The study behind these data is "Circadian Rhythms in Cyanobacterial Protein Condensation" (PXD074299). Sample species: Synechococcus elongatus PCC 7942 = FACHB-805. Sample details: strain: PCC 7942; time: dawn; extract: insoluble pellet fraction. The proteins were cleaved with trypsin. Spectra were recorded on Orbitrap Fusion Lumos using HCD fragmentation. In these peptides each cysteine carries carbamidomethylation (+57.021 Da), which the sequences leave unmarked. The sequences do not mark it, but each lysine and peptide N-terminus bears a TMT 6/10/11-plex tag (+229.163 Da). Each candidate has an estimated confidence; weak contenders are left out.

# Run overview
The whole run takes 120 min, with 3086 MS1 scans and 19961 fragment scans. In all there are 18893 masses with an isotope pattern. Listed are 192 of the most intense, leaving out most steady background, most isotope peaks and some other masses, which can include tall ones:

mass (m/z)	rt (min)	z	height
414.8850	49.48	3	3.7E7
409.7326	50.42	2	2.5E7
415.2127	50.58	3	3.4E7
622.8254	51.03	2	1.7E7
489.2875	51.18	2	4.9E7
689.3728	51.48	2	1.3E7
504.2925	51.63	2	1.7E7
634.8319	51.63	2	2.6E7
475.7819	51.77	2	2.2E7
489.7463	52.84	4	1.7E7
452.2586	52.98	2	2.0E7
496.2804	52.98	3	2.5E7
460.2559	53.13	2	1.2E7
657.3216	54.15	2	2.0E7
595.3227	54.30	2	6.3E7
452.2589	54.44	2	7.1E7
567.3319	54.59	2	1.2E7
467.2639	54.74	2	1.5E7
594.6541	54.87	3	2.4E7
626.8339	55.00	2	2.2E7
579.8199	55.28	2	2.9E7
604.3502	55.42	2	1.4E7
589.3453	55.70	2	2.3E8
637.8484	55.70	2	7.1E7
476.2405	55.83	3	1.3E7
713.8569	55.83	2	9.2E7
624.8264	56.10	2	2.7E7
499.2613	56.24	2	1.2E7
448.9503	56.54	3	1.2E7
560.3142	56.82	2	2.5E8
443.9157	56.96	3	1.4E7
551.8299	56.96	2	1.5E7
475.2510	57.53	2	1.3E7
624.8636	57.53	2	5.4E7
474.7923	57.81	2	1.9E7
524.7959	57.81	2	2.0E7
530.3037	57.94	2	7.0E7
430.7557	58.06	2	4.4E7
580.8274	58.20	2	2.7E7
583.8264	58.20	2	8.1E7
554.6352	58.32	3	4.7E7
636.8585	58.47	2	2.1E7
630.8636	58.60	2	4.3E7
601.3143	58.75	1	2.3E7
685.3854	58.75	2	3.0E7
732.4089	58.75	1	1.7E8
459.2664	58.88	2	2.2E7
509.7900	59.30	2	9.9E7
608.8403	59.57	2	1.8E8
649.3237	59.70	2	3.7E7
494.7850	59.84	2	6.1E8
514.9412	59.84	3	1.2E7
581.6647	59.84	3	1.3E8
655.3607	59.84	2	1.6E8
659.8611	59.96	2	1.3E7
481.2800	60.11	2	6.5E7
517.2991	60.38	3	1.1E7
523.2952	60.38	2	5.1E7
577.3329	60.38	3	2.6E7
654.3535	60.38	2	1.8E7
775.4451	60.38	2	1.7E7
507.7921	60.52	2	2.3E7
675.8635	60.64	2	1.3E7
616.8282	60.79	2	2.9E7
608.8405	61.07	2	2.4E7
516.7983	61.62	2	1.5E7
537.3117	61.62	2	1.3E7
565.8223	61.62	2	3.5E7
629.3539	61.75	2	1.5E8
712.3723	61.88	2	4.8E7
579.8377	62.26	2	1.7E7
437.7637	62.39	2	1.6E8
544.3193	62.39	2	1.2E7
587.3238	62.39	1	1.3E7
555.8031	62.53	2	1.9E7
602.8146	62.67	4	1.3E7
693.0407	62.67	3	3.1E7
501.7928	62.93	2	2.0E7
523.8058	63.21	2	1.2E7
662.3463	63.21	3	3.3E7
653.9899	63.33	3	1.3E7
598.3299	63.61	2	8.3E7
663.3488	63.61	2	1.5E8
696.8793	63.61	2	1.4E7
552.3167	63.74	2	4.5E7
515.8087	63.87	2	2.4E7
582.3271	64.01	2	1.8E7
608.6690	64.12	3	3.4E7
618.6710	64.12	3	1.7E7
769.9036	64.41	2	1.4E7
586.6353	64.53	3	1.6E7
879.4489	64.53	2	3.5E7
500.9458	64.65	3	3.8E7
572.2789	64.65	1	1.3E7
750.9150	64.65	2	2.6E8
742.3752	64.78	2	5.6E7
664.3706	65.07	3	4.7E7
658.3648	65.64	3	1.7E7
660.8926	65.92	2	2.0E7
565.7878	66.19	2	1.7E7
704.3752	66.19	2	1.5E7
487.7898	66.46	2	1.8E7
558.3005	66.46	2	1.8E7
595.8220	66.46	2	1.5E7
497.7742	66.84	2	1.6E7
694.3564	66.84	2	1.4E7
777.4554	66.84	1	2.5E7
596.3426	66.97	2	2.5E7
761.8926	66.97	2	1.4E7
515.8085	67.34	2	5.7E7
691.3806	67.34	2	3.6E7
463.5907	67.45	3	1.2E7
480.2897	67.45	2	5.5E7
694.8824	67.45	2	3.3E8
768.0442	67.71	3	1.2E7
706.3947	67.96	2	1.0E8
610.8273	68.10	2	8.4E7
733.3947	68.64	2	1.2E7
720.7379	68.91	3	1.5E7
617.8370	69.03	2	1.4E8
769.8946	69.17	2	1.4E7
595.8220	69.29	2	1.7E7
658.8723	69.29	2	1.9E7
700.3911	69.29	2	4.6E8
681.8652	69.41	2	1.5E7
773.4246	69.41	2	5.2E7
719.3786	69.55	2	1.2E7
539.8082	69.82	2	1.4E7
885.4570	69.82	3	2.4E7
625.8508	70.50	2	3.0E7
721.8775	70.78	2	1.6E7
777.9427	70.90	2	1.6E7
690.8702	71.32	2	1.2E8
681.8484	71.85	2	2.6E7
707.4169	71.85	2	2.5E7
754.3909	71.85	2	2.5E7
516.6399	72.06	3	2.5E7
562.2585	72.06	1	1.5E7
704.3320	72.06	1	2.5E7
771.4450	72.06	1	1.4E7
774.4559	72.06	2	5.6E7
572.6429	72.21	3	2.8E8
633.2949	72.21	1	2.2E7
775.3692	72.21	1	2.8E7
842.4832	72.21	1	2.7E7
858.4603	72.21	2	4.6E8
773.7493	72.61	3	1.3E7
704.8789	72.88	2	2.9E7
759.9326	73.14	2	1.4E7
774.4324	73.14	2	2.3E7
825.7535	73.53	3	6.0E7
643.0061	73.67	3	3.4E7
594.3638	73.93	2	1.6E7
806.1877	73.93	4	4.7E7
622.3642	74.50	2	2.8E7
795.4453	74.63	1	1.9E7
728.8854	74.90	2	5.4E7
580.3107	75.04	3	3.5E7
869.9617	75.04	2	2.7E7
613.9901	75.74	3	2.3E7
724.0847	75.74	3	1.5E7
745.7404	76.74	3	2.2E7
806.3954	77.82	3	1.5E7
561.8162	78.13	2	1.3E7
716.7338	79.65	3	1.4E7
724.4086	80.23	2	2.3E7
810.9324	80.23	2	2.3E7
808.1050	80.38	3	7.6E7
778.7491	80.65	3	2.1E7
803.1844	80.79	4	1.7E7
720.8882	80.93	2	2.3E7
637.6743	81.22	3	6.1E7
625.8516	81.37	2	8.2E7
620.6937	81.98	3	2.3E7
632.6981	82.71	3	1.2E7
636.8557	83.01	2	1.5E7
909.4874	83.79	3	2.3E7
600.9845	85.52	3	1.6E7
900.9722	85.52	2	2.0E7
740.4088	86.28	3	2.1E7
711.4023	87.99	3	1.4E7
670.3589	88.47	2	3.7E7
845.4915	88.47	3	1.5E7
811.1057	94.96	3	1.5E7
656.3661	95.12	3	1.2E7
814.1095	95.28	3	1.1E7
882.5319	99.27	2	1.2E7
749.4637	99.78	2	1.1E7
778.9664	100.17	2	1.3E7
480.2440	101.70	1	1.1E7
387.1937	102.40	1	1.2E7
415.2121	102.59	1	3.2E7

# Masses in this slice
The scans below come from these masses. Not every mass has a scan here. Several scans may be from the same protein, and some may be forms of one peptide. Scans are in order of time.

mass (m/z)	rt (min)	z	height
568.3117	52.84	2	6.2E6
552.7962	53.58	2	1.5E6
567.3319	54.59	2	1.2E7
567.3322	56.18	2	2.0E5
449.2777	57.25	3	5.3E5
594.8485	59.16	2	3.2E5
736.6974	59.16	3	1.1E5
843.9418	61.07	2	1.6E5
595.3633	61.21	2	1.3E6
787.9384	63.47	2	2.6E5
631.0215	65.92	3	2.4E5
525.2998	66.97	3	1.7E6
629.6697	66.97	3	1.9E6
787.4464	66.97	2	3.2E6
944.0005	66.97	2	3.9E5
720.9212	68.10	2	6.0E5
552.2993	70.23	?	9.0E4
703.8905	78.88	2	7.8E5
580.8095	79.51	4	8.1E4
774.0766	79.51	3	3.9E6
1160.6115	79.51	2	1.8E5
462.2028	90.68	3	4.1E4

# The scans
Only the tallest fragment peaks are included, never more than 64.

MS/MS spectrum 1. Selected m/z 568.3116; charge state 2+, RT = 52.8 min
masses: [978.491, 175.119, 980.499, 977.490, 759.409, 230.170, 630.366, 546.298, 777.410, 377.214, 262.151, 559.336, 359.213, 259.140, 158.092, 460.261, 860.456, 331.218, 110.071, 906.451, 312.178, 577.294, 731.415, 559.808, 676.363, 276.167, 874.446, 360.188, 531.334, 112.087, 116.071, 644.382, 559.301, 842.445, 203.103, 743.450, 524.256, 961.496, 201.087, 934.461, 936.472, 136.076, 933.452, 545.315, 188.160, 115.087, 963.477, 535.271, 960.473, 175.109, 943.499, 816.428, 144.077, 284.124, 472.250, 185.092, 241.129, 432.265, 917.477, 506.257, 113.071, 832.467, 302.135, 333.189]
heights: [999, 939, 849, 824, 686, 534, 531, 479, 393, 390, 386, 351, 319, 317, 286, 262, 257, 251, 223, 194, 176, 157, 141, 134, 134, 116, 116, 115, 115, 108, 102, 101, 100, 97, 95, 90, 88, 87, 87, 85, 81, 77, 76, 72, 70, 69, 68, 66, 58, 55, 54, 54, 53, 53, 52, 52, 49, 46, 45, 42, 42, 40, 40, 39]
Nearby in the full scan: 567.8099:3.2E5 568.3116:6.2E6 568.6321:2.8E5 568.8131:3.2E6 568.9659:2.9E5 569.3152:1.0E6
Putative peptide: ETVAETTR [very high]
Protein: Methyl-accepting chemotaxis sensory transducer (Synpcc7942_1015, Q31PH4)
Assignments:
175.119,y1+
759.409,b5+
230.170,whole tag
630.366,b4+
777.410,y7+
377.214,y3+
359.213,b1+
259.140,y2-NH3+
158.092,y1-NH3+
460.261,b2+
860.456,b6+
331.218,a1+
577.294,y5+
731.415,a5+
559.808,precursor-H2O++ iso1
676.363,y6+
276.167,y2+
360.188,y3-NH3+
531.334,a3+
112.087,imm R-NH3
559.301,precursor-H2O++
842.445,b6-H2O+
203.103,int TT
961.496,b7+
201.087,int AE
175.109,int TT-CO
943.499,b7-H2O+
284.124,int AET-H2O
185.092,int TT-H2O
432.265,a2+
506.257,y4+
832.467,a6+
302.135,int AET

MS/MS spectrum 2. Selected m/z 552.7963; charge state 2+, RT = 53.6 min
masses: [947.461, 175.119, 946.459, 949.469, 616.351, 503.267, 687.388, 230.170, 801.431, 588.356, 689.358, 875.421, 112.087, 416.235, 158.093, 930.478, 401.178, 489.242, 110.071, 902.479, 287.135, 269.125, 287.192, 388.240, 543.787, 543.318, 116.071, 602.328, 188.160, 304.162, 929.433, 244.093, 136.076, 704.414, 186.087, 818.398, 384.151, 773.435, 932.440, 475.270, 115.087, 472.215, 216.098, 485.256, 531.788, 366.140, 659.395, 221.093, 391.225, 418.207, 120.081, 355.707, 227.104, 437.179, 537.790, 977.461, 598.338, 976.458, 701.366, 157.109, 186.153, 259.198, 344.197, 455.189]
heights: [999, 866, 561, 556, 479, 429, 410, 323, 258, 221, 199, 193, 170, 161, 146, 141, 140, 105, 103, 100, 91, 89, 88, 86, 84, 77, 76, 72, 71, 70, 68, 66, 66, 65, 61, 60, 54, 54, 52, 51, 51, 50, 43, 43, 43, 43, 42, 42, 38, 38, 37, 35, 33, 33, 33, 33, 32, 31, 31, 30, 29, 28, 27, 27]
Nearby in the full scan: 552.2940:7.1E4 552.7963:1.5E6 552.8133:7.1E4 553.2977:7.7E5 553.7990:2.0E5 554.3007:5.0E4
Putative peptide: GESIANER [very high]
Protein: Elongator protein 3 (Synpcc7942_0799, Q31Q38)
Assignments:
175.119,y1+
616.351,b4+
503.267,b3+
687.388,b5+
230.170,whole tag
801.431,b6+
588.356,a4+
689.358,y6+
112.087,imm R-NH3
416.235,b2+
158.093,y1-NH3+
930.478,b7+
401.178,y3-NH3+
489.242,y4+
902.479,a7+
287.135,y2-NH3+
287.192,b1+
388.240,a2+
543.787,precursor-H2O++
602.328,y5+
304.162,y2+
244.093,int NE
186.087,int AN
818.398,y7+
773.435,a6+
475.270,a3+
472.215,y4-NH3+
216.098,int NE-CO
485.256,b3-H2O+
659.395,a5+
418.207,y3+
598.338,b4-H2O+
157.109,y1-H2O+
259.198,a1+

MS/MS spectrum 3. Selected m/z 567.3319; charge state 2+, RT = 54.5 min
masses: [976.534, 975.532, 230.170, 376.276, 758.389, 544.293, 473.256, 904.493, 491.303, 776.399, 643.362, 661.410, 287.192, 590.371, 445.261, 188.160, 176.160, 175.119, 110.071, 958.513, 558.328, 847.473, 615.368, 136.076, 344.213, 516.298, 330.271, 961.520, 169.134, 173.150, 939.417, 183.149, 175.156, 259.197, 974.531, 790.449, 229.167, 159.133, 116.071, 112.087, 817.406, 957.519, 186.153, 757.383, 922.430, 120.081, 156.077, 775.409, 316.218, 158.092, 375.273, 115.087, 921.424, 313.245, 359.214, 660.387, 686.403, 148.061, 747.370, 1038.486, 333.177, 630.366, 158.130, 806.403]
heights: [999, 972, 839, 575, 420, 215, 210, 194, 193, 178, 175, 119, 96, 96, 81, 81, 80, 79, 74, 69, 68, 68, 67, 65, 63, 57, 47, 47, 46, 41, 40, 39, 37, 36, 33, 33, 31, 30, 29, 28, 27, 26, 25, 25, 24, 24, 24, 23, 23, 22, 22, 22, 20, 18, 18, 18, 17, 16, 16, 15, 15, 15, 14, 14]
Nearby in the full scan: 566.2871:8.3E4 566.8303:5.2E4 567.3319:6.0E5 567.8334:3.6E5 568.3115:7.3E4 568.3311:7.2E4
Putative peptide: GGEAVDK [very high]
Protein: Methyl-accepting chemotaxis sensory transducer (Synpcc7942_1015, Q31PH4)
Assignments:
230.170,whole tag
376.276,y1+
758.389,b6+
544.293,b4+
473.256,b3+
491.303,y2+
643.362,b5+
661.410,y4+
287.192,b1+
590.371,y3+
445.261,a3+
558.328,precursor-H2O++
847.473,y6+
615.368,a5+
344.213,b2+
516.298,a4+
259.197,a1+
790.449,y5+
316.218,a2+

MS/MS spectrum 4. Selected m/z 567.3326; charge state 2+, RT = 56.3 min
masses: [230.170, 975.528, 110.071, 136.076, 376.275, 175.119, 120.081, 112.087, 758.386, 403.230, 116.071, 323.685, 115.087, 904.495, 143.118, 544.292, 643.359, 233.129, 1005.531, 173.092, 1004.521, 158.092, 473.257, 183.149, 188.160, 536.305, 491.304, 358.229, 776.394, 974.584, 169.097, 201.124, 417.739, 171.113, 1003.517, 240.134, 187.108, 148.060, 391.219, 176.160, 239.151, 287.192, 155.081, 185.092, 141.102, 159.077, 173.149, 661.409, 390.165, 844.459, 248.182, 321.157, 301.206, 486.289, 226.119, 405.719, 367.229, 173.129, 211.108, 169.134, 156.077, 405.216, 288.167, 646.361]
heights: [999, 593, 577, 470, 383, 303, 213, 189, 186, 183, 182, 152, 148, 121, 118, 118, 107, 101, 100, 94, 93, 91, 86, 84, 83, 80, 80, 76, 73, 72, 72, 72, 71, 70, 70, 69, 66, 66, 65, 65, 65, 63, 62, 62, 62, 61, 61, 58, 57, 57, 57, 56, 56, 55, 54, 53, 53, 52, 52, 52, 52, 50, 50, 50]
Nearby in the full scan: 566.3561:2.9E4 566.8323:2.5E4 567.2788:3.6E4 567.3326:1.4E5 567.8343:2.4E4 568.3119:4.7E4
Same precursor as scan 3, but 2 min later. Recurring here: that scan's b1+, b3+, b4+, b5+, b6+, y1+, y2+ and y4+.
Putative peptide: GGEAVDK [high]
Protein: Methyl-accepting chemotaxis sensory transducer (Synpcc7942_1015, Q31PH4)
Assignments:
230.170,whole tag
376.275,y1+
758.386,b6+
544.292,b4+
643.359,b5+
473.257,b3+
491.304,y2+
287.192,b1+
661.409,y4+

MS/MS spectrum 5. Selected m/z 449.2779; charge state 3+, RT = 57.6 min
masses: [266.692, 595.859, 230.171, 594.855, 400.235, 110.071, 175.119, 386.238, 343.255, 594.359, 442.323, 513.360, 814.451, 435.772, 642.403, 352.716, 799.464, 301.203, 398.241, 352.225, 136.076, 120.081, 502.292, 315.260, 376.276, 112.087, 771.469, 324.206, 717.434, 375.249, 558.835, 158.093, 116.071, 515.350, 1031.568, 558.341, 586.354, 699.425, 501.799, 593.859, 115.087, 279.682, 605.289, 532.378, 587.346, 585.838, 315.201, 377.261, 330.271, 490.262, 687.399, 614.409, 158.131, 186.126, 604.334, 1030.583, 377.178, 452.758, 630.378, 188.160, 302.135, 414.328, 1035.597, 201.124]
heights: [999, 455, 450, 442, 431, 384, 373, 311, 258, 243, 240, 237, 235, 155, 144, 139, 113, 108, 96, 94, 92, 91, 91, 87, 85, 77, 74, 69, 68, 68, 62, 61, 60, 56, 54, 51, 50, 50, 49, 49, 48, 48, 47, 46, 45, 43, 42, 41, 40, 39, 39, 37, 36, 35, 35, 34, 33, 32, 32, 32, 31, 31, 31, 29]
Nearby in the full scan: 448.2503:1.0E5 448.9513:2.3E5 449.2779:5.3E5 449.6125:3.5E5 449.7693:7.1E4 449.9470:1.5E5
Putative peptide: LVAEGN(+0.98)KR [very high]
Protein: C-phycocyanin beta subunit (cpcB1, P06539) (or a close relative)
Assignments:
266.692,y2++
230.171,whole tag
175.119,y1+
343.255,b1+
442.323,b2+
513.360,b3+
814.451,b6+
642.403,b4+
352.716,y4++
502.292,y7++
315.260,a1+
112.087,imm R-NH3
324.206,y3++
158.093,y1-NH3+
515.350,y2-NH3+
586.354,b7++
699.425,b5+
532.378,y2+
687.399,y4-NH3+
614.409,a4+
452.758,y6++
630.378,y3-NH3+
414.328,a2+

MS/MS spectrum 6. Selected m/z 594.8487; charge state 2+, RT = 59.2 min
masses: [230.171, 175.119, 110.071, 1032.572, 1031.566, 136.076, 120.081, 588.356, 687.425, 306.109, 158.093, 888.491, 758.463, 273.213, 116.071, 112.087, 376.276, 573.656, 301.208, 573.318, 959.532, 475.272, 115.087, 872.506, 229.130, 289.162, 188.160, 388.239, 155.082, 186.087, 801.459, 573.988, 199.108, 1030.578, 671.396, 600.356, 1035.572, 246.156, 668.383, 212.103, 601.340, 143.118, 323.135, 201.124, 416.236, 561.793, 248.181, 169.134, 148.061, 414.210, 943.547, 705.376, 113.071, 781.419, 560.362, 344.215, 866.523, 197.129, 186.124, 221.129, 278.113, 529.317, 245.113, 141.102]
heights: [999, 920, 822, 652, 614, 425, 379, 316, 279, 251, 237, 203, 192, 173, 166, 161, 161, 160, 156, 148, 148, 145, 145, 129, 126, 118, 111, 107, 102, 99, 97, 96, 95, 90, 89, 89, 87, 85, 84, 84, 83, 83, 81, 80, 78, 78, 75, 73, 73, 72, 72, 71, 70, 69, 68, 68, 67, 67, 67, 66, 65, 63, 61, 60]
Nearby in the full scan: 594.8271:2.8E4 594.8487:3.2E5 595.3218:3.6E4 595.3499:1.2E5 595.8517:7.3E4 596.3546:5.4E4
Putative peptide: ASSIVANAAR [very high]
Protein: C-phycocyanin beta subunit (cpcB1, P06539) (or a close relative)
Assignments:
230.171,whole tag
175.119,y1+
588.356,b4+
687.425,b5+
158.093,y1-NH3+
888.491,y9+
758.463,b6+
273.213,a1+
112.087,imm R-NH3
301.208,b1+
475.272,b3+
872.506,b7+
229.130,y2-NH3+
388.239,b2+
801.459,y8+
246.156,y2+
601.340,y6+
414.210,y4-NH3+
943.547,b8+
560.362,a4+

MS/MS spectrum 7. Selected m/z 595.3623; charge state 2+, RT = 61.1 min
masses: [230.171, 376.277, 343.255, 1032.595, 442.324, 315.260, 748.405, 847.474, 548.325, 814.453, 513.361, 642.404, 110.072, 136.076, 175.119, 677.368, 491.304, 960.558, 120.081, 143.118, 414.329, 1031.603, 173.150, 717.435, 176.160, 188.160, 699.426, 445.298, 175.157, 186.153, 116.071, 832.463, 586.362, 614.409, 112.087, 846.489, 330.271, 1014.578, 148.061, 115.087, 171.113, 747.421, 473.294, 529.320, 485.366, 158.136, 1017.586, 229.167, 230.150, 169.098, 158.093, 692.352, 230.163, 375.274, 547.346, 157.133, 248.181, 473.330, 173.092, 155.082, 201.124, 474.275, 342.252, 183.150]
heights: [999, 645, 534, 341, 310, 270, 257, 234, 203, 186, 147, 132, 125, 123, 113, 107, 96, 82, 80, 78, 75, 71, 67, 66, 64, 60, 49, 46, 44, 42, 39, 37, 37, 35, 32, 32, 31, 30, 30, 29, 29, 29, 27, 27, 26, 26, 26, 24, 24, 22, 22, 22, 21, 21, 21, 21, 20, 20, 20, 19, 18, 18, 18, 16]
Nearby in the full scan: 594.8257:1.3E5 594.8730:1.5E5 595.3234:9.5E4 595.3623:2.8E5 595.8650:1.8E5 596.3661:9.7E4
Against scan 5, this peptide measures about 156.10 Da lighter. Shared peaks include that scan's b1+, b2+, b3+, b4+, b5+ and b6+. Shifted by that mass: scan 5's y2+ to 376.277 (y1+ here).
Putative peptide: LVAEGN(+0.98)K [very high]
Protein: C-phycocyanin beta subunit (cpcB1, P06539) (or a close relative)
Assignments:
230.171,whole tag
376.277,y1+
343.255,b1+
442.324,b2+
315.260,a1+
748.405,y5+
847.474,y6+
548.325,y3+
814.453,b6+
513.361,b3+
642.404,b4+
677.368,y4+
491.304,y2+
143.118,int VA-CO
414.329,a2+
699.426,b5+
586.362,precursor-H2O++
614.409,a4+
171.113,int VA
473.294,y2-H2O+
485.366,a3+
474.275,y2-NH3+

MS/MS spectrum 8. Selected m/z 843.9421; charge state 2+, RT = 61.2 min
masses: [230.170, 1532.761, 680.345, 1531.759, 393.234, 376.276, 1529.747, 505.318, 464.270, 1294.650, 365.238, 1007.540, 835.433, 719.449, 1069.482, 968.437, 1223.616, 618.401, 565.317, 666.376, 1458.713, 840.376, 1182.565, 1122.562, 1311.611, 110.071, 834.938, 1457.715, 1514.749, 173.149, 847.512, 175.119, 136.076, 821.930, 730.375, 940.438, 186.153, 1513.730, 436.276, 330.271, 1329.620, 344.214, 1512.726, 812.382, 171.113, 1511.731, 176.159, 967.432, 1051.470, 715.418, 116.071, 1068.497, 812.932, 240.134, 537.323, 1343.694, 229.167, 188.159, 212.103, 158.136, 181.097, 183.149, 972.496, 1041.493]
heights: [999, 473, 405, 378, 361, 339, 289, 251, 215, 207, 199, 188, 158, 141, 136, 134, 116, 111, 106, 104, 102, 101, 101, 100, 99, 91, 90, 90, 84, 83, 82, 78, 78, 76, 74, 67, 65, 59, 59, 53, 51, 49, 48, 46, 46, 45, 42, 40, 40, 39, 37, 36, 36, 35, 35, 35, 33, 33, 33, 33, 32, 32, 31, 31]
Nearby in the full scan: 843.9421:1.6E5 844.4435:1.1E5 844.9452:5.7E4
Putative peptide: YATDCQTIEK [very high]
Protein: Aminotransferase (Synpcc7942_2545, Q31K44)
Assignments:
230.170,whole tag
680.345,b4+
393.234,b1+
376.276,y1+
505.318,y2+
464.270,b2+
1294.650,y9+
365.238,a1+
1007.540,y6+
835.433,precursor-NH3++
719.449,y4+
1069.482,b7+
968.437,b6+
1223.616,y8+
618.401,y3+
565.317,b3+
840.376,b5+
1182.565,b8+
1122.562,y7+
1311.611,b9+
834.938,precursor-H2O++
847.512,y5+
136.076,imm Y
940.438,a6+
436.276,a2+
812.382,a5+
1051.470,b7-H2O+
537.323,a3+
1041.493,a7+

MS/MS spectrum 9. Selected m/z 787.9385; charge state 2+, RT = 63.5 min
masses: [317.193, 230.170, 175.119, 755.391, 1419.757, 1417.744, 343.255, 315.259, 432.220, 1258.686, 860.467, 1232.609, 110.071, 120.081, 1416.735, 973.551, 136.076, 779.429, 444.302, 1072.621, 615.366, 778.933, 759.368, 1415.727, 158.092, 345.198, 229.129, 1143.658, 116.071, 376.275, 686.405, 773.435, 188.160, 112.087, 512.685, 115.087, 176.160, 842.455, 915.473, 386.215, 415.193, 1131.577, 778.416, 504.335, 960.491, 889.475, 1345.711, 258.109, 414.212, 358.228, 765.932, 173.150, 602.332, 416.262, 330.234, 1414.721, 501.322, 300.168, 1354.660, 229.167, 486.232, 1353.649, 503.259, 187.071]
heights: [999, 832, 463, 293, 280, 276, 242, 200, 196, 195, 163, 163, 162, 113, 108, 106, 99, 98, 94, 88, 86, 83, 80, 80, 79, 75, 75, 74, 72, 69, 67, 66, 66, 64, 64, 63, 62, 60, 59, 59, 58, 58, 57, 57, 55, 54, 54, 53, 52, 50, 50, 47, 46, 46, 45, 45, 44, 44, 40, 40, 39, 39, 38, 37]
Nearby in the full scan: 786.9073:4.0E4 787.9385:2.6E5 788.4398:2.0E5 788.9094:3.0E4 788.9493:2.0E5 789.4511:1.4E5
Putative peptide: ITGNASSIVAN(+0.98)AAR [very high]
Protein: C-phycocyanin beta subunit (cpcB1, P06539) (or a close relative)
Assignments:
317.193,y3+
230.170,whole tag
175.119,y1+
343.255,b1+
315.259,a1+
432.220,y4+
1258.686,b11+
860.467,b7+
973.551,b8+
779.429,precursor-NH3++
444.302,b2+
1072.621,b9+
615.366,b4+
778.933,precursor-H2O++
158.092,y1-NH3+
229.129,y2-NH3+
1143.658,b10+
686.405,b5+
773.435,b6+
112.087,imm R-NH3
842.455,b7-H2O+
415.193,y4-NH3+
1131.577,y12+
889.475,y9+
258.109,int AN(+0.98)A
414.212,y4-H2O+
602.332,y6+
501.322,b3+
300.168,y3-NH3+
486.232,y5-NH3+
503.259,y5+
187.071,int AN(+0.98)

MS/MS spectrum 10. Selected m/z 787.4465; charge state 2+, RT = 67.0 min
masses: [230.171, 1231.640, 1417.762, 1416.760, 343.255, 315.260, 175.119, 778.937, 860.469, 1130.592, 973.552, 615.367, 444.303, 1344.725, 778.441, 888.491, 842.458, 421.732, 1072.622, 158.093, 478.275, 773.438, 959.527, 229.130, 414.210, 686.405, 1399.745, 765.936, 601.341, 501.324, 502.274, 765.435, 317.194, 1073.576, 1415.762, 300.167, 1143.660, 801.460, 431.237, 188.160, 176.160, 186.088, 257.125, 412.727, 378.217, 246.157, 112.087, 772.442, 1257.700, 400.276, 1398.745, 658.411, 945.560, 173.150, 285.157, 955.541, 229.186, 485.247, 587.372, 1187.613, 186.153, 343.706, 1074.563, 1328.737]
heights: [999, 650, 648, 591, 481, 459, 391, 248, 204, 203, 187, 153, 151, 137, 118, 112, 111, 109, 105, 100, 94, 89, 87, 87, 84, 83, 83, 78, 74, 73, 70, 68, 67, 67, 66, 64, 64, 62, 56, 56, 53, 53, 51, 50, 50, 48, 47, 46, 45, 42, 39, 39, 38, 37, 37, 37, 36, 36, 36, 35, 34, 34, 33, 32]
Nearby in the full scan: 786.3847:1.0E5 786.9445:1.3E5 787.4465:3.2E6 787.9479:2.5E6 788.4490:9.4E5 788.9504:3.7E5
Against scan 9, this peptide measures about 0.98 Da lighter. Shared peaks include scan 9's b5+, b6+, b7+, b8+, b9+, b10+, y1+ and y3+. Shifted by that mass: that scan's b11+ to 1257.700, y4+ to 431.237, y5+ to 502.274, y6+ to 601.341, y9+ to 888.491.
Putative peptide: ITGNASSIVANAAR [very high]
Protein: C-phycocyanin beta subunit (cpcB1, P06539) (or a close relative)
Assignments:
230.171,whole tag
1231.640,y13+
343.255,b1+
315.260,a1+
175.119,y1+
778.937,precursor-NH3++
860.469,b7+
1130.592,y12+
973.552,b8+
615.367,b4+
444.303,b2+
778.441,precursor-H2O++
888.491,y9+
842.458,b7-H2O+
1072.622,b9+
158.093,y1-NH3+
773.438,b6+
959.527,y10+
229.130,y2-NH3+
414.210,y4-NH3+
686.405,b5+
601.341,y6+
501.324,b3+
502.274,y5+
317.194,y3+
1073.576,y11+
300.167,y3-NH3+
1143.660,b10+
801.460,y8+
431.237,y4+
186.088,int NA
257.125,int ANA
246.157,y2+
112.087,imm R-NH3
1257.700,b11+
658.411,a5+
945.560,a8+
285.157,int VAN
955.541,b8-H2O+
485.247,y5-NH3+
587.372,a4+
1074.563,y11+ iso1
1328.737,b12+

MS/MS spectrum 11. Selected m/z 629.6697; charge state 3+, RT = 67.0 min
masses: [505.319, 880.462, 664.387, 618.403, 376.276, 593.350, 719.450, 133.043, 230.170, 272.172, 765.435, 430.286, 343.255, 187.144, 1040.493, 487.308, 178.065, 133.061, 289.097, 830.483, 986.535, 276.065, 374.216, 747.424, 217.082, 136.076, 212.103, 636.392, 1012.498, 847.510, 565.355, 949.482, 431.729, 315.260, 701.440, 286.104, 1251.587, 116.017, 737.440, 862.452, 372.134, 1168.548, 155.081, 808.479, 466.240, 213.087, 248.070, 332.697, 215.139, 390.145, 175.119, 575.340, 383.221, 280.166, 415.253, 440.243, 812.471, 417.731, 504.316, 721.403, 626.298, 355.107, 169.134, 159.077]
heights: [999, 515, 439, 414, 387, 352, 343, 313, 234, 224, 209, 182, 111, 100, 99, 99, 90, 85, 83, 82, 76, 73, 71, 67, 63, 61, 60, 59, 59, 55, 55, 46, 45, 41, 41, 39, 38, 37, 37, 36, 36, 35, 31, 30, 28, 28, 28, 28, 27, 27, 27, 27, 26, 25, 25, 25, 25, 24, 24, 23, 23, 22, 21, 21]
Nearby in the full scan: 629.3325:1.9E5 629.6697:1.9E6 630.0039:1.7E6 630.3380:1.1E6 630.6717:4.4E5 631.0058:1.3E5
Against scan 8, this peptide measures about 200.12 Da heavier. Recurring here: that scan's y1+, y2+, y3+, y4+ and y5+. Moved by the same mass: scan 8's b1+ to 593.350 (b3+ here), b2+ to 664.387 (b4+ here), b3+ to 765.435 (b5+ here), b4+ to 880.462 (b6+ here), b5+ to 1040.493 (b7+ here).
Putative peptide: LSYATDCQTIEK [very high]
Protein: Aminotransferase (Synpcc7942_2545, Q31K44)
Assignments:
505.319,y2+
880.462,b6+
664.387,b4+
618.403,y3+
376.276,y1+
593.350,b3+
719.450,y4+
133.043,imm C(cam)
230.170,whole tag
765.435,b5+
430.286,b2+
343.255,b1+
187.144,int TI-CO
1040.493,b7+
487.308,y2-H2O+
289.097,int CQ
830.483,y5-NH3+
276.065,int DC
747.424,b5-H2O+
217.082,int TD
136.076,imm Y
636.392,a4+
1012.498,a7+
847.510,y5+
565.355,a3+
315.260,a1+
701.440,y4-H2O+
1251.587,b9-H2O+
737.440,a5+
862.452,b6-H2O+
372.134,int CQT-H2O
1168.548,b8+
248.070,int DC-CO
215.139,int TI
390.145,int CQT
575.340,b3-H2O+
415.253,y5-H2O++

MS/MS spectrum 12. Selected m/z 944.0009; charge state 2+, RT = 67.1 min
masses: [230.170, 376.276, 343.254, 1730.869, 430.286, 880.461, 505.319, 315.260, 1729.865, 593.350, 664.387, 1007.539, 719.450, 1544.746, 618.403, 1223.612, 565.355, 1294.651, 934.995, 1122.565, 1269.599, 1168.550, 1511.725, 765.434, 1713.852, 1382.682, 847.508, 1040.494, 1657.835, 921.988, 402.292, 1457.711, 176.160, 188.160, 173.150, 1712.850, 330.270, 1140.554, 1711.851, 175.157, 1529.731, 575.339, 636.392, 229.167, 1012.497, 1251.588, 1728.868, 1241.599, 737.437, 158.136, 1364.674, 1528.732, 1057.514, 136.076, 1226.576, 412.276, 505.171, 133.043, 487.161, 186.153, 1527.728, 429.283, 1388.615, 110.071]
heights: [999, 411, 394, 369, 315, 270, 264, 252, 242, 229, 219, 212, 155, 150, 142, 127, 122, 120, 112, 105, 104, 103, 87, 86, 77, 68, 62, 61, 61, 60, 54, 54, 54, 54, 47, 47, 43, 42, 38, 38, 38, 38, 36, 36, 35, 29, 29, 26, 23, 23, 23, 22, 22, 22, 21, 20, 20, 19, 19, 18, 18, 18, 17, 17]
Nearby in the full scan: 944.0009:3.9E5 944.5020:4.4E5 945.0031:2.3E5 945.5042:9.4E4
The same neutral mass as scan 11, in a different charge state and at about the same time. Recurring here: scan 11's b6+, b7+, b8+, y1+, y2+, y3+, y4+ and y5+.
Putative peptide: LSYATDCQTIEK [very high]
Protein: Aminotransferase (Synpcc7942_2545, Q31K44)
Assignments:
230.170,whole tag
376.276,y1+
343.254,b1+
430.286,b2+
880.461,b6+
505.319,y2+
315.260,a1+
593.350,b3+
664.387,b4+
1007.539,y6+
719.450,y4+
1544.746,y11+
618.403,y3+
1223.612,y8+
565.355,a3+
1294.651,y9+
934.995,precursor-H2O++
1122.565,y7+
1269.599,b9+
1168.550,b8+
1511.725,b11+
765.434,b5+
1382.682,b10+
847.508,y5+
1040.494,b7+
402.292,a2+
1457.711,y10+
1140.554,a8+
1529.731,y11-NH3+ iso2
575.339,b3-H2O+
636.392,a4+
1012.497,a7+
1251.588,b9-H2O+
1241.599,a9+
737.437,a5+
1364.674,b10-H2O+
1528.732,y11-NH3+ iso1
136.076,imm Y
412.276,b2-H2O+
505.171,int TDCQ
133.043,imm C(cam)
1527.728,y11-NH3+

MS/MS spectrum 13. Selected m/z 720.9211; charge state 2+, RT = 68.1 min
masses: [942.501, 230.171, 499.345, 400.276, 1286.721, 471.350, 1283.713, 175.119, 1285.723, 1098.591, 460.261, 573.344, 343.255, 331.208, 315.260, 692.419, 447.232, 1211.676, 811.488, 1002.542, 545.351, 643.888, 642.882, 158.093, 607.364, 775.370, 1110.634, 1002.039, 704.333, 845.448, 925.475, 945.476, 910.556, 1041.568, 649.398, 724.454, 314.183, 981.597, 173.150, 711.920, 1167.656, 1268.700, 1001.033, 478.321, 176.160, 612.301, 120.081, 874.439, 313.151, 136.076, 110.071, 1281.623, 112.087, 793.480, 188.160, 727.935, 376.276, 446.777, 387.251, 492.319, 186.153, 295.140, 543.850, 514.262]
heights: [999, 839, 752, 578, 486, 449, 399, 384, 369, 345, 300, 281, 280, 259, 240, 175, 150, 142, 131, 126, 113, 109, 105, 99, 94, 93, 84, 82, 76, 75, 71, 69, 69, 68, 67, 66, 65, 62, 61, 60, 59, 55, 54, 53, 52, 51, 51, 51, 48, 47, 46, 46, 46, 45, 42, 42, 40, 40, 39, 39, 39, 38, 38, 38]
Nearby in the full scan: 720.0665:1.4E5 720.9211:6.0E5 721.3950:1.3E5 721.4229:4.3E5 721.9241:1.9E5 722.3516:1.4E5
Putative peptide: LGVPGASVAEGVR [very high]
Protein: C-phycocyanin beta subunit (cpcB1, P06539) (or a close relative)
Assignments:
942.501,y10+
230.171,whole tag
499.345,b3+
400.276,b2+
471.350,a3+
175.119,y1+
1098.591,y12+
343.255,b1+
331.208,y3+
315.260,a1+
811.488,b7+
158.093,y1-NH3+
1110.634,b10+
845.448,y9+
925.475,y10-NH3+
910.556,b8+
1041.568,y11+
724.454,b6+
314.183,y3-NH3+
981.597,b9+
711.920,precursor-H2O++
1167.656,b11+
313.151,int PGAS
112.087,imm R-NH3
793.480,b7-H2O+
514.262,y5-NH3+

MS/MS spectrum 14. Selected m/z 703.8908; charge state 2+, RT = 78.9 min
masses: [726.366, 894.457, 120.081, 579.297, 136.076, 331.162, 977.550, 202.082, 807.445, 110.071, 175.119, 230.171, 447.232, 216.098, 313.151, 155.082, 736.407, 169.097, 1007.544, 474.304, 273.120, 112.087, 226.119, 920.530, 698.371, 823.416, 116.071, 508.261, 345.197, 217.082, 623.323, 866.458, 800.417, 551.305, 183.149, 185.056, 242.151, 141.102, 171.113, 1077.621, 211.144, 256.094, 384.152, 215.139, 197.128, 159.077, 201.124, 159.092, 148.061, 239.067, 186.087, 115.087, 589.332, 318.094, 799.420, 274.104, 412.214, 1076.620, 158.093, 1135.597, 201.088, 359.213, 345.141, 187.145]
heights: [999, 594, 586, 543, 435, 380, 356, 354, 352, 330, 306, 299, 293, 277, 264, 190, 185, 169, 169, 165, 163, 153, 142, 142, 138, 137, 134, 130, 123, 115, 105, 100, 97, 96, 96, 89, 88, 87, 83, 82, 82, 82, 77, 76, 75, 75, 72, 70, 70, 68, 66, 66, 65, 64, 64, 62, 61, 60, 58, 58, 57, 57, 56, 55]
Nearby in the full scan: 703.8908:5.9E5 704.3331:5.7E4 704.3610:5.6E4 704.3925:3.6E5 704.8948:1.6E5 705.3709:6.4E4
Putative peptide: ETYLALGVPGAS [very high]
Protein: C-phycocyanin beta subunit (cpcB1, P06539) (or a close relative)
Assignments:
136.076,imm Y
331.162,y4+
977.550,b7+
807.445,b5+
230.171,whole tag
216.098,y3-H2O+
313.151,y4-H2O+
736.407,b4+
226.119,int PGA
920.530,b6+
623.323,b3+
242.151,int ALG
159.077,y2-H2O+
1076.620,b8+
359.213,b1+

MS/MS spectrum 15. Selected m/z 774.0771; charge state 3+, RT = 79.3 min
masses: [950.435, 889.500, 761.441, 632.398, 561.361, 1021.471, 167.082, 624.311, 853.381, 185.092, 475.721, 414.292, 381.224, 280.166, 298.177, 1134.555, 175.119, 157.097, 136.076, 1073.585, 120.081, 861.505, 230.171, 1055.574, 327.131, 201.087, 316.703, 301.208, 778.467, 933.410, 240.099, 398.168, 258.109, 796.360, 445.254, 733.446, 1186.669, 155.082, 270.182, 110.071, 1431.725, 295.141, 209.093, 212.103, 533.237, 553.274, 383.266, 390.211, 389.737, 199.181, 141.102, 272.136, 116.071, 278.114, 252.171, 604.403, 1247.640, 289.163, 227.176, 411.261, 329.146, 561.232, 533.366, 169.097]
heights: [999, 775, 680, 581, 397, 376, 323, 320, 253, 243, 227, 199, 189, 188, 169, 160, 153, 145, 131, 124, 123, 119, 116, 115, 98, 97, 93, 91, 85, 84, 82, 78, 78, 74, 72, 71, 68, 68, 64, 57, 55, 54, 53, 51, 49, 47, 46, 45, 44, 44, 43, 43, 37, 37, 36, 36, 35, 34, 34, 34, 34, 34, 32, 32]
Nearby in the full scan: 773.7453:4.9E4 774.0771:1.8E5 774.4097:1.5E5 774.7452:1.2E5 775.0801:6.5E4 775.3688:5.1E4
Putative peptide: ALFAEQPSLIAPGGN(+0.98)AYTNR [very high]
Protein: C-phycocyanin beta subunit (cpcB1, P06539)
Assignments:
950.435,y9+
889.500,b6+
761.441,b5+
632.398,b4+
561.361,b3+
1021.471,y10+
167.082,int PS-H2O
624.311,y5+
853.381,y8+
185.092,int PS
475.721,y9++
414.292,b2+
280.166,int PSL-H2O
298.177,int PSL
1134.555,y11+
175.119,y1+
157.097,int PS-CO
136.076,imm Y
1073.585,b8+
120.081,imm F
861.505,a6+
230.171,whole tag
1055.574,b8-H2O+
327.131,int PGGN(+0.98)
201.087,int AE
301.208,b1+
933.410,y9-NH3+
240.099,int EQ-H2O
398.168,int PGGN(+0.98)A
258.109,int EQ
796.360,y7+
733.446,a5+
1186.669,b9+
155.082,int PG
1431.725,y14+
212.103,int PGG
553.274,y4+
390.211,y3+
199.181,int LI-CO
141.102,int AP-CO
272.136,y2-NH3+
604.403,a4+
1247.640,y12+
289.163,y2+
227.176,int LI
411.261,int PSLI
329.146,int AEQ
561.232,int PGGN(+0.98)AY
533.366,a3+
169.097,int AP

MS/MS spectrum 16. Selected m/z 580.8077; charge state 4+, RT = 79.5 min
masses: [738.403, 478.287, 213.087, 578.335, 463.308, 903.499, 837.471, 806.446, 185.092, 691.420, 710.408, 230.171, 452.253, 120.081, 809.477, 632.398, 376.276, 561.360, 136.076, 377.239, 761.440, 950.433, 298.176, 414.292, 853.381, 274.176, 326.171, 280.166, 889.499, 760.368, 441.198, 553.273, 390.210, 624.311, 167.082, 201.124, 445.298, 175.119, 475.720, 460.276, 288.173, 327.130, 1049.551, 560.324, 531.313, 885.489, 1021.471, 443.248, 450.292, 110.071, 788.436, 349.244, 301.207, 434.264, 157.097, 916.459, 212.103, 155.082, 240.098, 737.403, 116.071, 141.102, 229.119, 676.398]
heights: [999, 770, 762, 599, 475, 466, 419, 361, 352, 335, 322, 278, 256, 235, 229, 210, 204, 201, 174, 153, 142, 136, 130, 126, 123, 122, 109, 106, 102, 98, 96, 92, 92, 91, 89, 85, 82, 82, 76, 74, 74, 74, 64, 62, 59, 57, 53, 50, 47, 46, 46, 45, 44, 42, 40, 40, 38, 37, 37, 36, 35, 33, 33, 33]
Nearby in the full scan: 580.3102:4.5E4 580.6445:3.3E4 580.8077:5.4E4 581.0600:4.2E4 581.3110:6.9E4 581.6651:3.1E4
Same neutral mass as scan 15, at another charge and at about the same time. Recurring here: scan 15's y1+, y3+, y4+, y5+, y8+, y9+, y9++ and y10+.
Putative peptide: ALFAEQPSLIAPGGN(+0.98)AYTNR [high]
Protein: C-phycocyanin beta subunit (cpcB1, P06539)
Assignments:
230.171,whole tag
120.081,imm F
632.398,b4+
561.360,b3+
136.076,imm Y
761.440,b5+
950.433,y9+
414.292,b2+
853.381,y8+
889.499,b6+
553.273,y4+
390.210,y3+
624.311,y5+
175.119,y1+
475.720,y9++
1021.471,y10+
301.207,b1+

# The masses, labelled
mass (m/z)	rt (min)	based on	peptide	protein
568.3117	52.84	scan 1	ETVAETTR	Methyl-accepting chemotaxis sensory transducer (Q31PH4)
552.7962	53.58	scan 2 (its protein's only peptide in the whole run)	GESIANER	Elongator protein 3 (Q31Q38) (rests on one peptide)
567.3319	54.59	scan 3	GGEAVDK	Methyl-accepting chemotaxis sensory transducer (Q31PH4)
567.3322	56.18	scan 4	GGEAVDK	Methyl-accepting chemotaxis sensory transducer (Q31PH4)
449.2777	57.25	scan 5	LVAEGN(+0.98)KR	cpcB1 (or a close relative)
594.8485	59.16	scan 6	ASSIVANAAR	cpcB1 (or a close relative)
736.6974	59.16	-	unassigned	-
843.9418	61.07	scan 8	YATDCQTIEK	Aminotransferase (Q31K44)
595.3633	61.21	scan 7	LVAEGN(+0.98)K	cpcB1 (or a close relative)
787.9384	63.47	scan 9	ITGNASSIVAN(+0.98)AAR	cpcB1 (or a close relative)
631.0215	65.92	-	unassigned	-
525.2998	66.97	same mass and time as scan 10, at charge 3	ITGNASSIVANAAR	cpcB1 (or a close relative)
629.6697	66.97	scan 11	LSYATDCQTIEK	Aminotransferase (Q31K44)
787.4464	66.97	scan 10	ITGNASSIVANAAR	cpcB1 (or a close relative)
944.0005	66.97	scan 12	LSYATDCQTIEK	Aminotransferase (Q31K44)
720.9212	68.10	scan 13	LGVPGASVAEGVR	cpcB1 (or a close relative)
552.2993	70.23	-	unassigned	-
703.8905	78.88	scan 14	ETYLALGVPGAS	cpcB1 (or a close relative)
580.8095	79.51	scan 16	ALFAEQPSLIAPGGN(+0.98)AYTNR	cpcB1
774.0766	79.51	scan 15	ALFAEQPSLIAPGGN(+0.98)AYTNR	cpcB1
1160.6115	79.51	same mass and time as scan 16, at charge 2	ALFAEQPSLIAPGGN(+0.98)AYTNR	cpcB1
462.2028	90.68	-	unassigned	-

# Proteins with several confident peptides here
- Scans 1, 3 and 4: 2 peptides of Methyl-accepting chemotaxis sensory transducer (Synpcc7942_1015, Q31PH4). These scans cover residues 626-632 and 642-649 of its 839 residues.
- Scans 5, 6, 7, 9, 10, 13, 14, 15 and 16: 7 peptides of C-phycocyanin beta subunit (cpcB1, P06539). These scans cover residues 31-38, 45-78 and 116-133 of its 173 residues. 6 of the peptides could also come from a close relative.
- Scans 8, 11 and 12: 2 peptides of Aminotransferase (Synpcc7942_2545, Q31K44). These scans cover residues 364-375 of its 392 residues.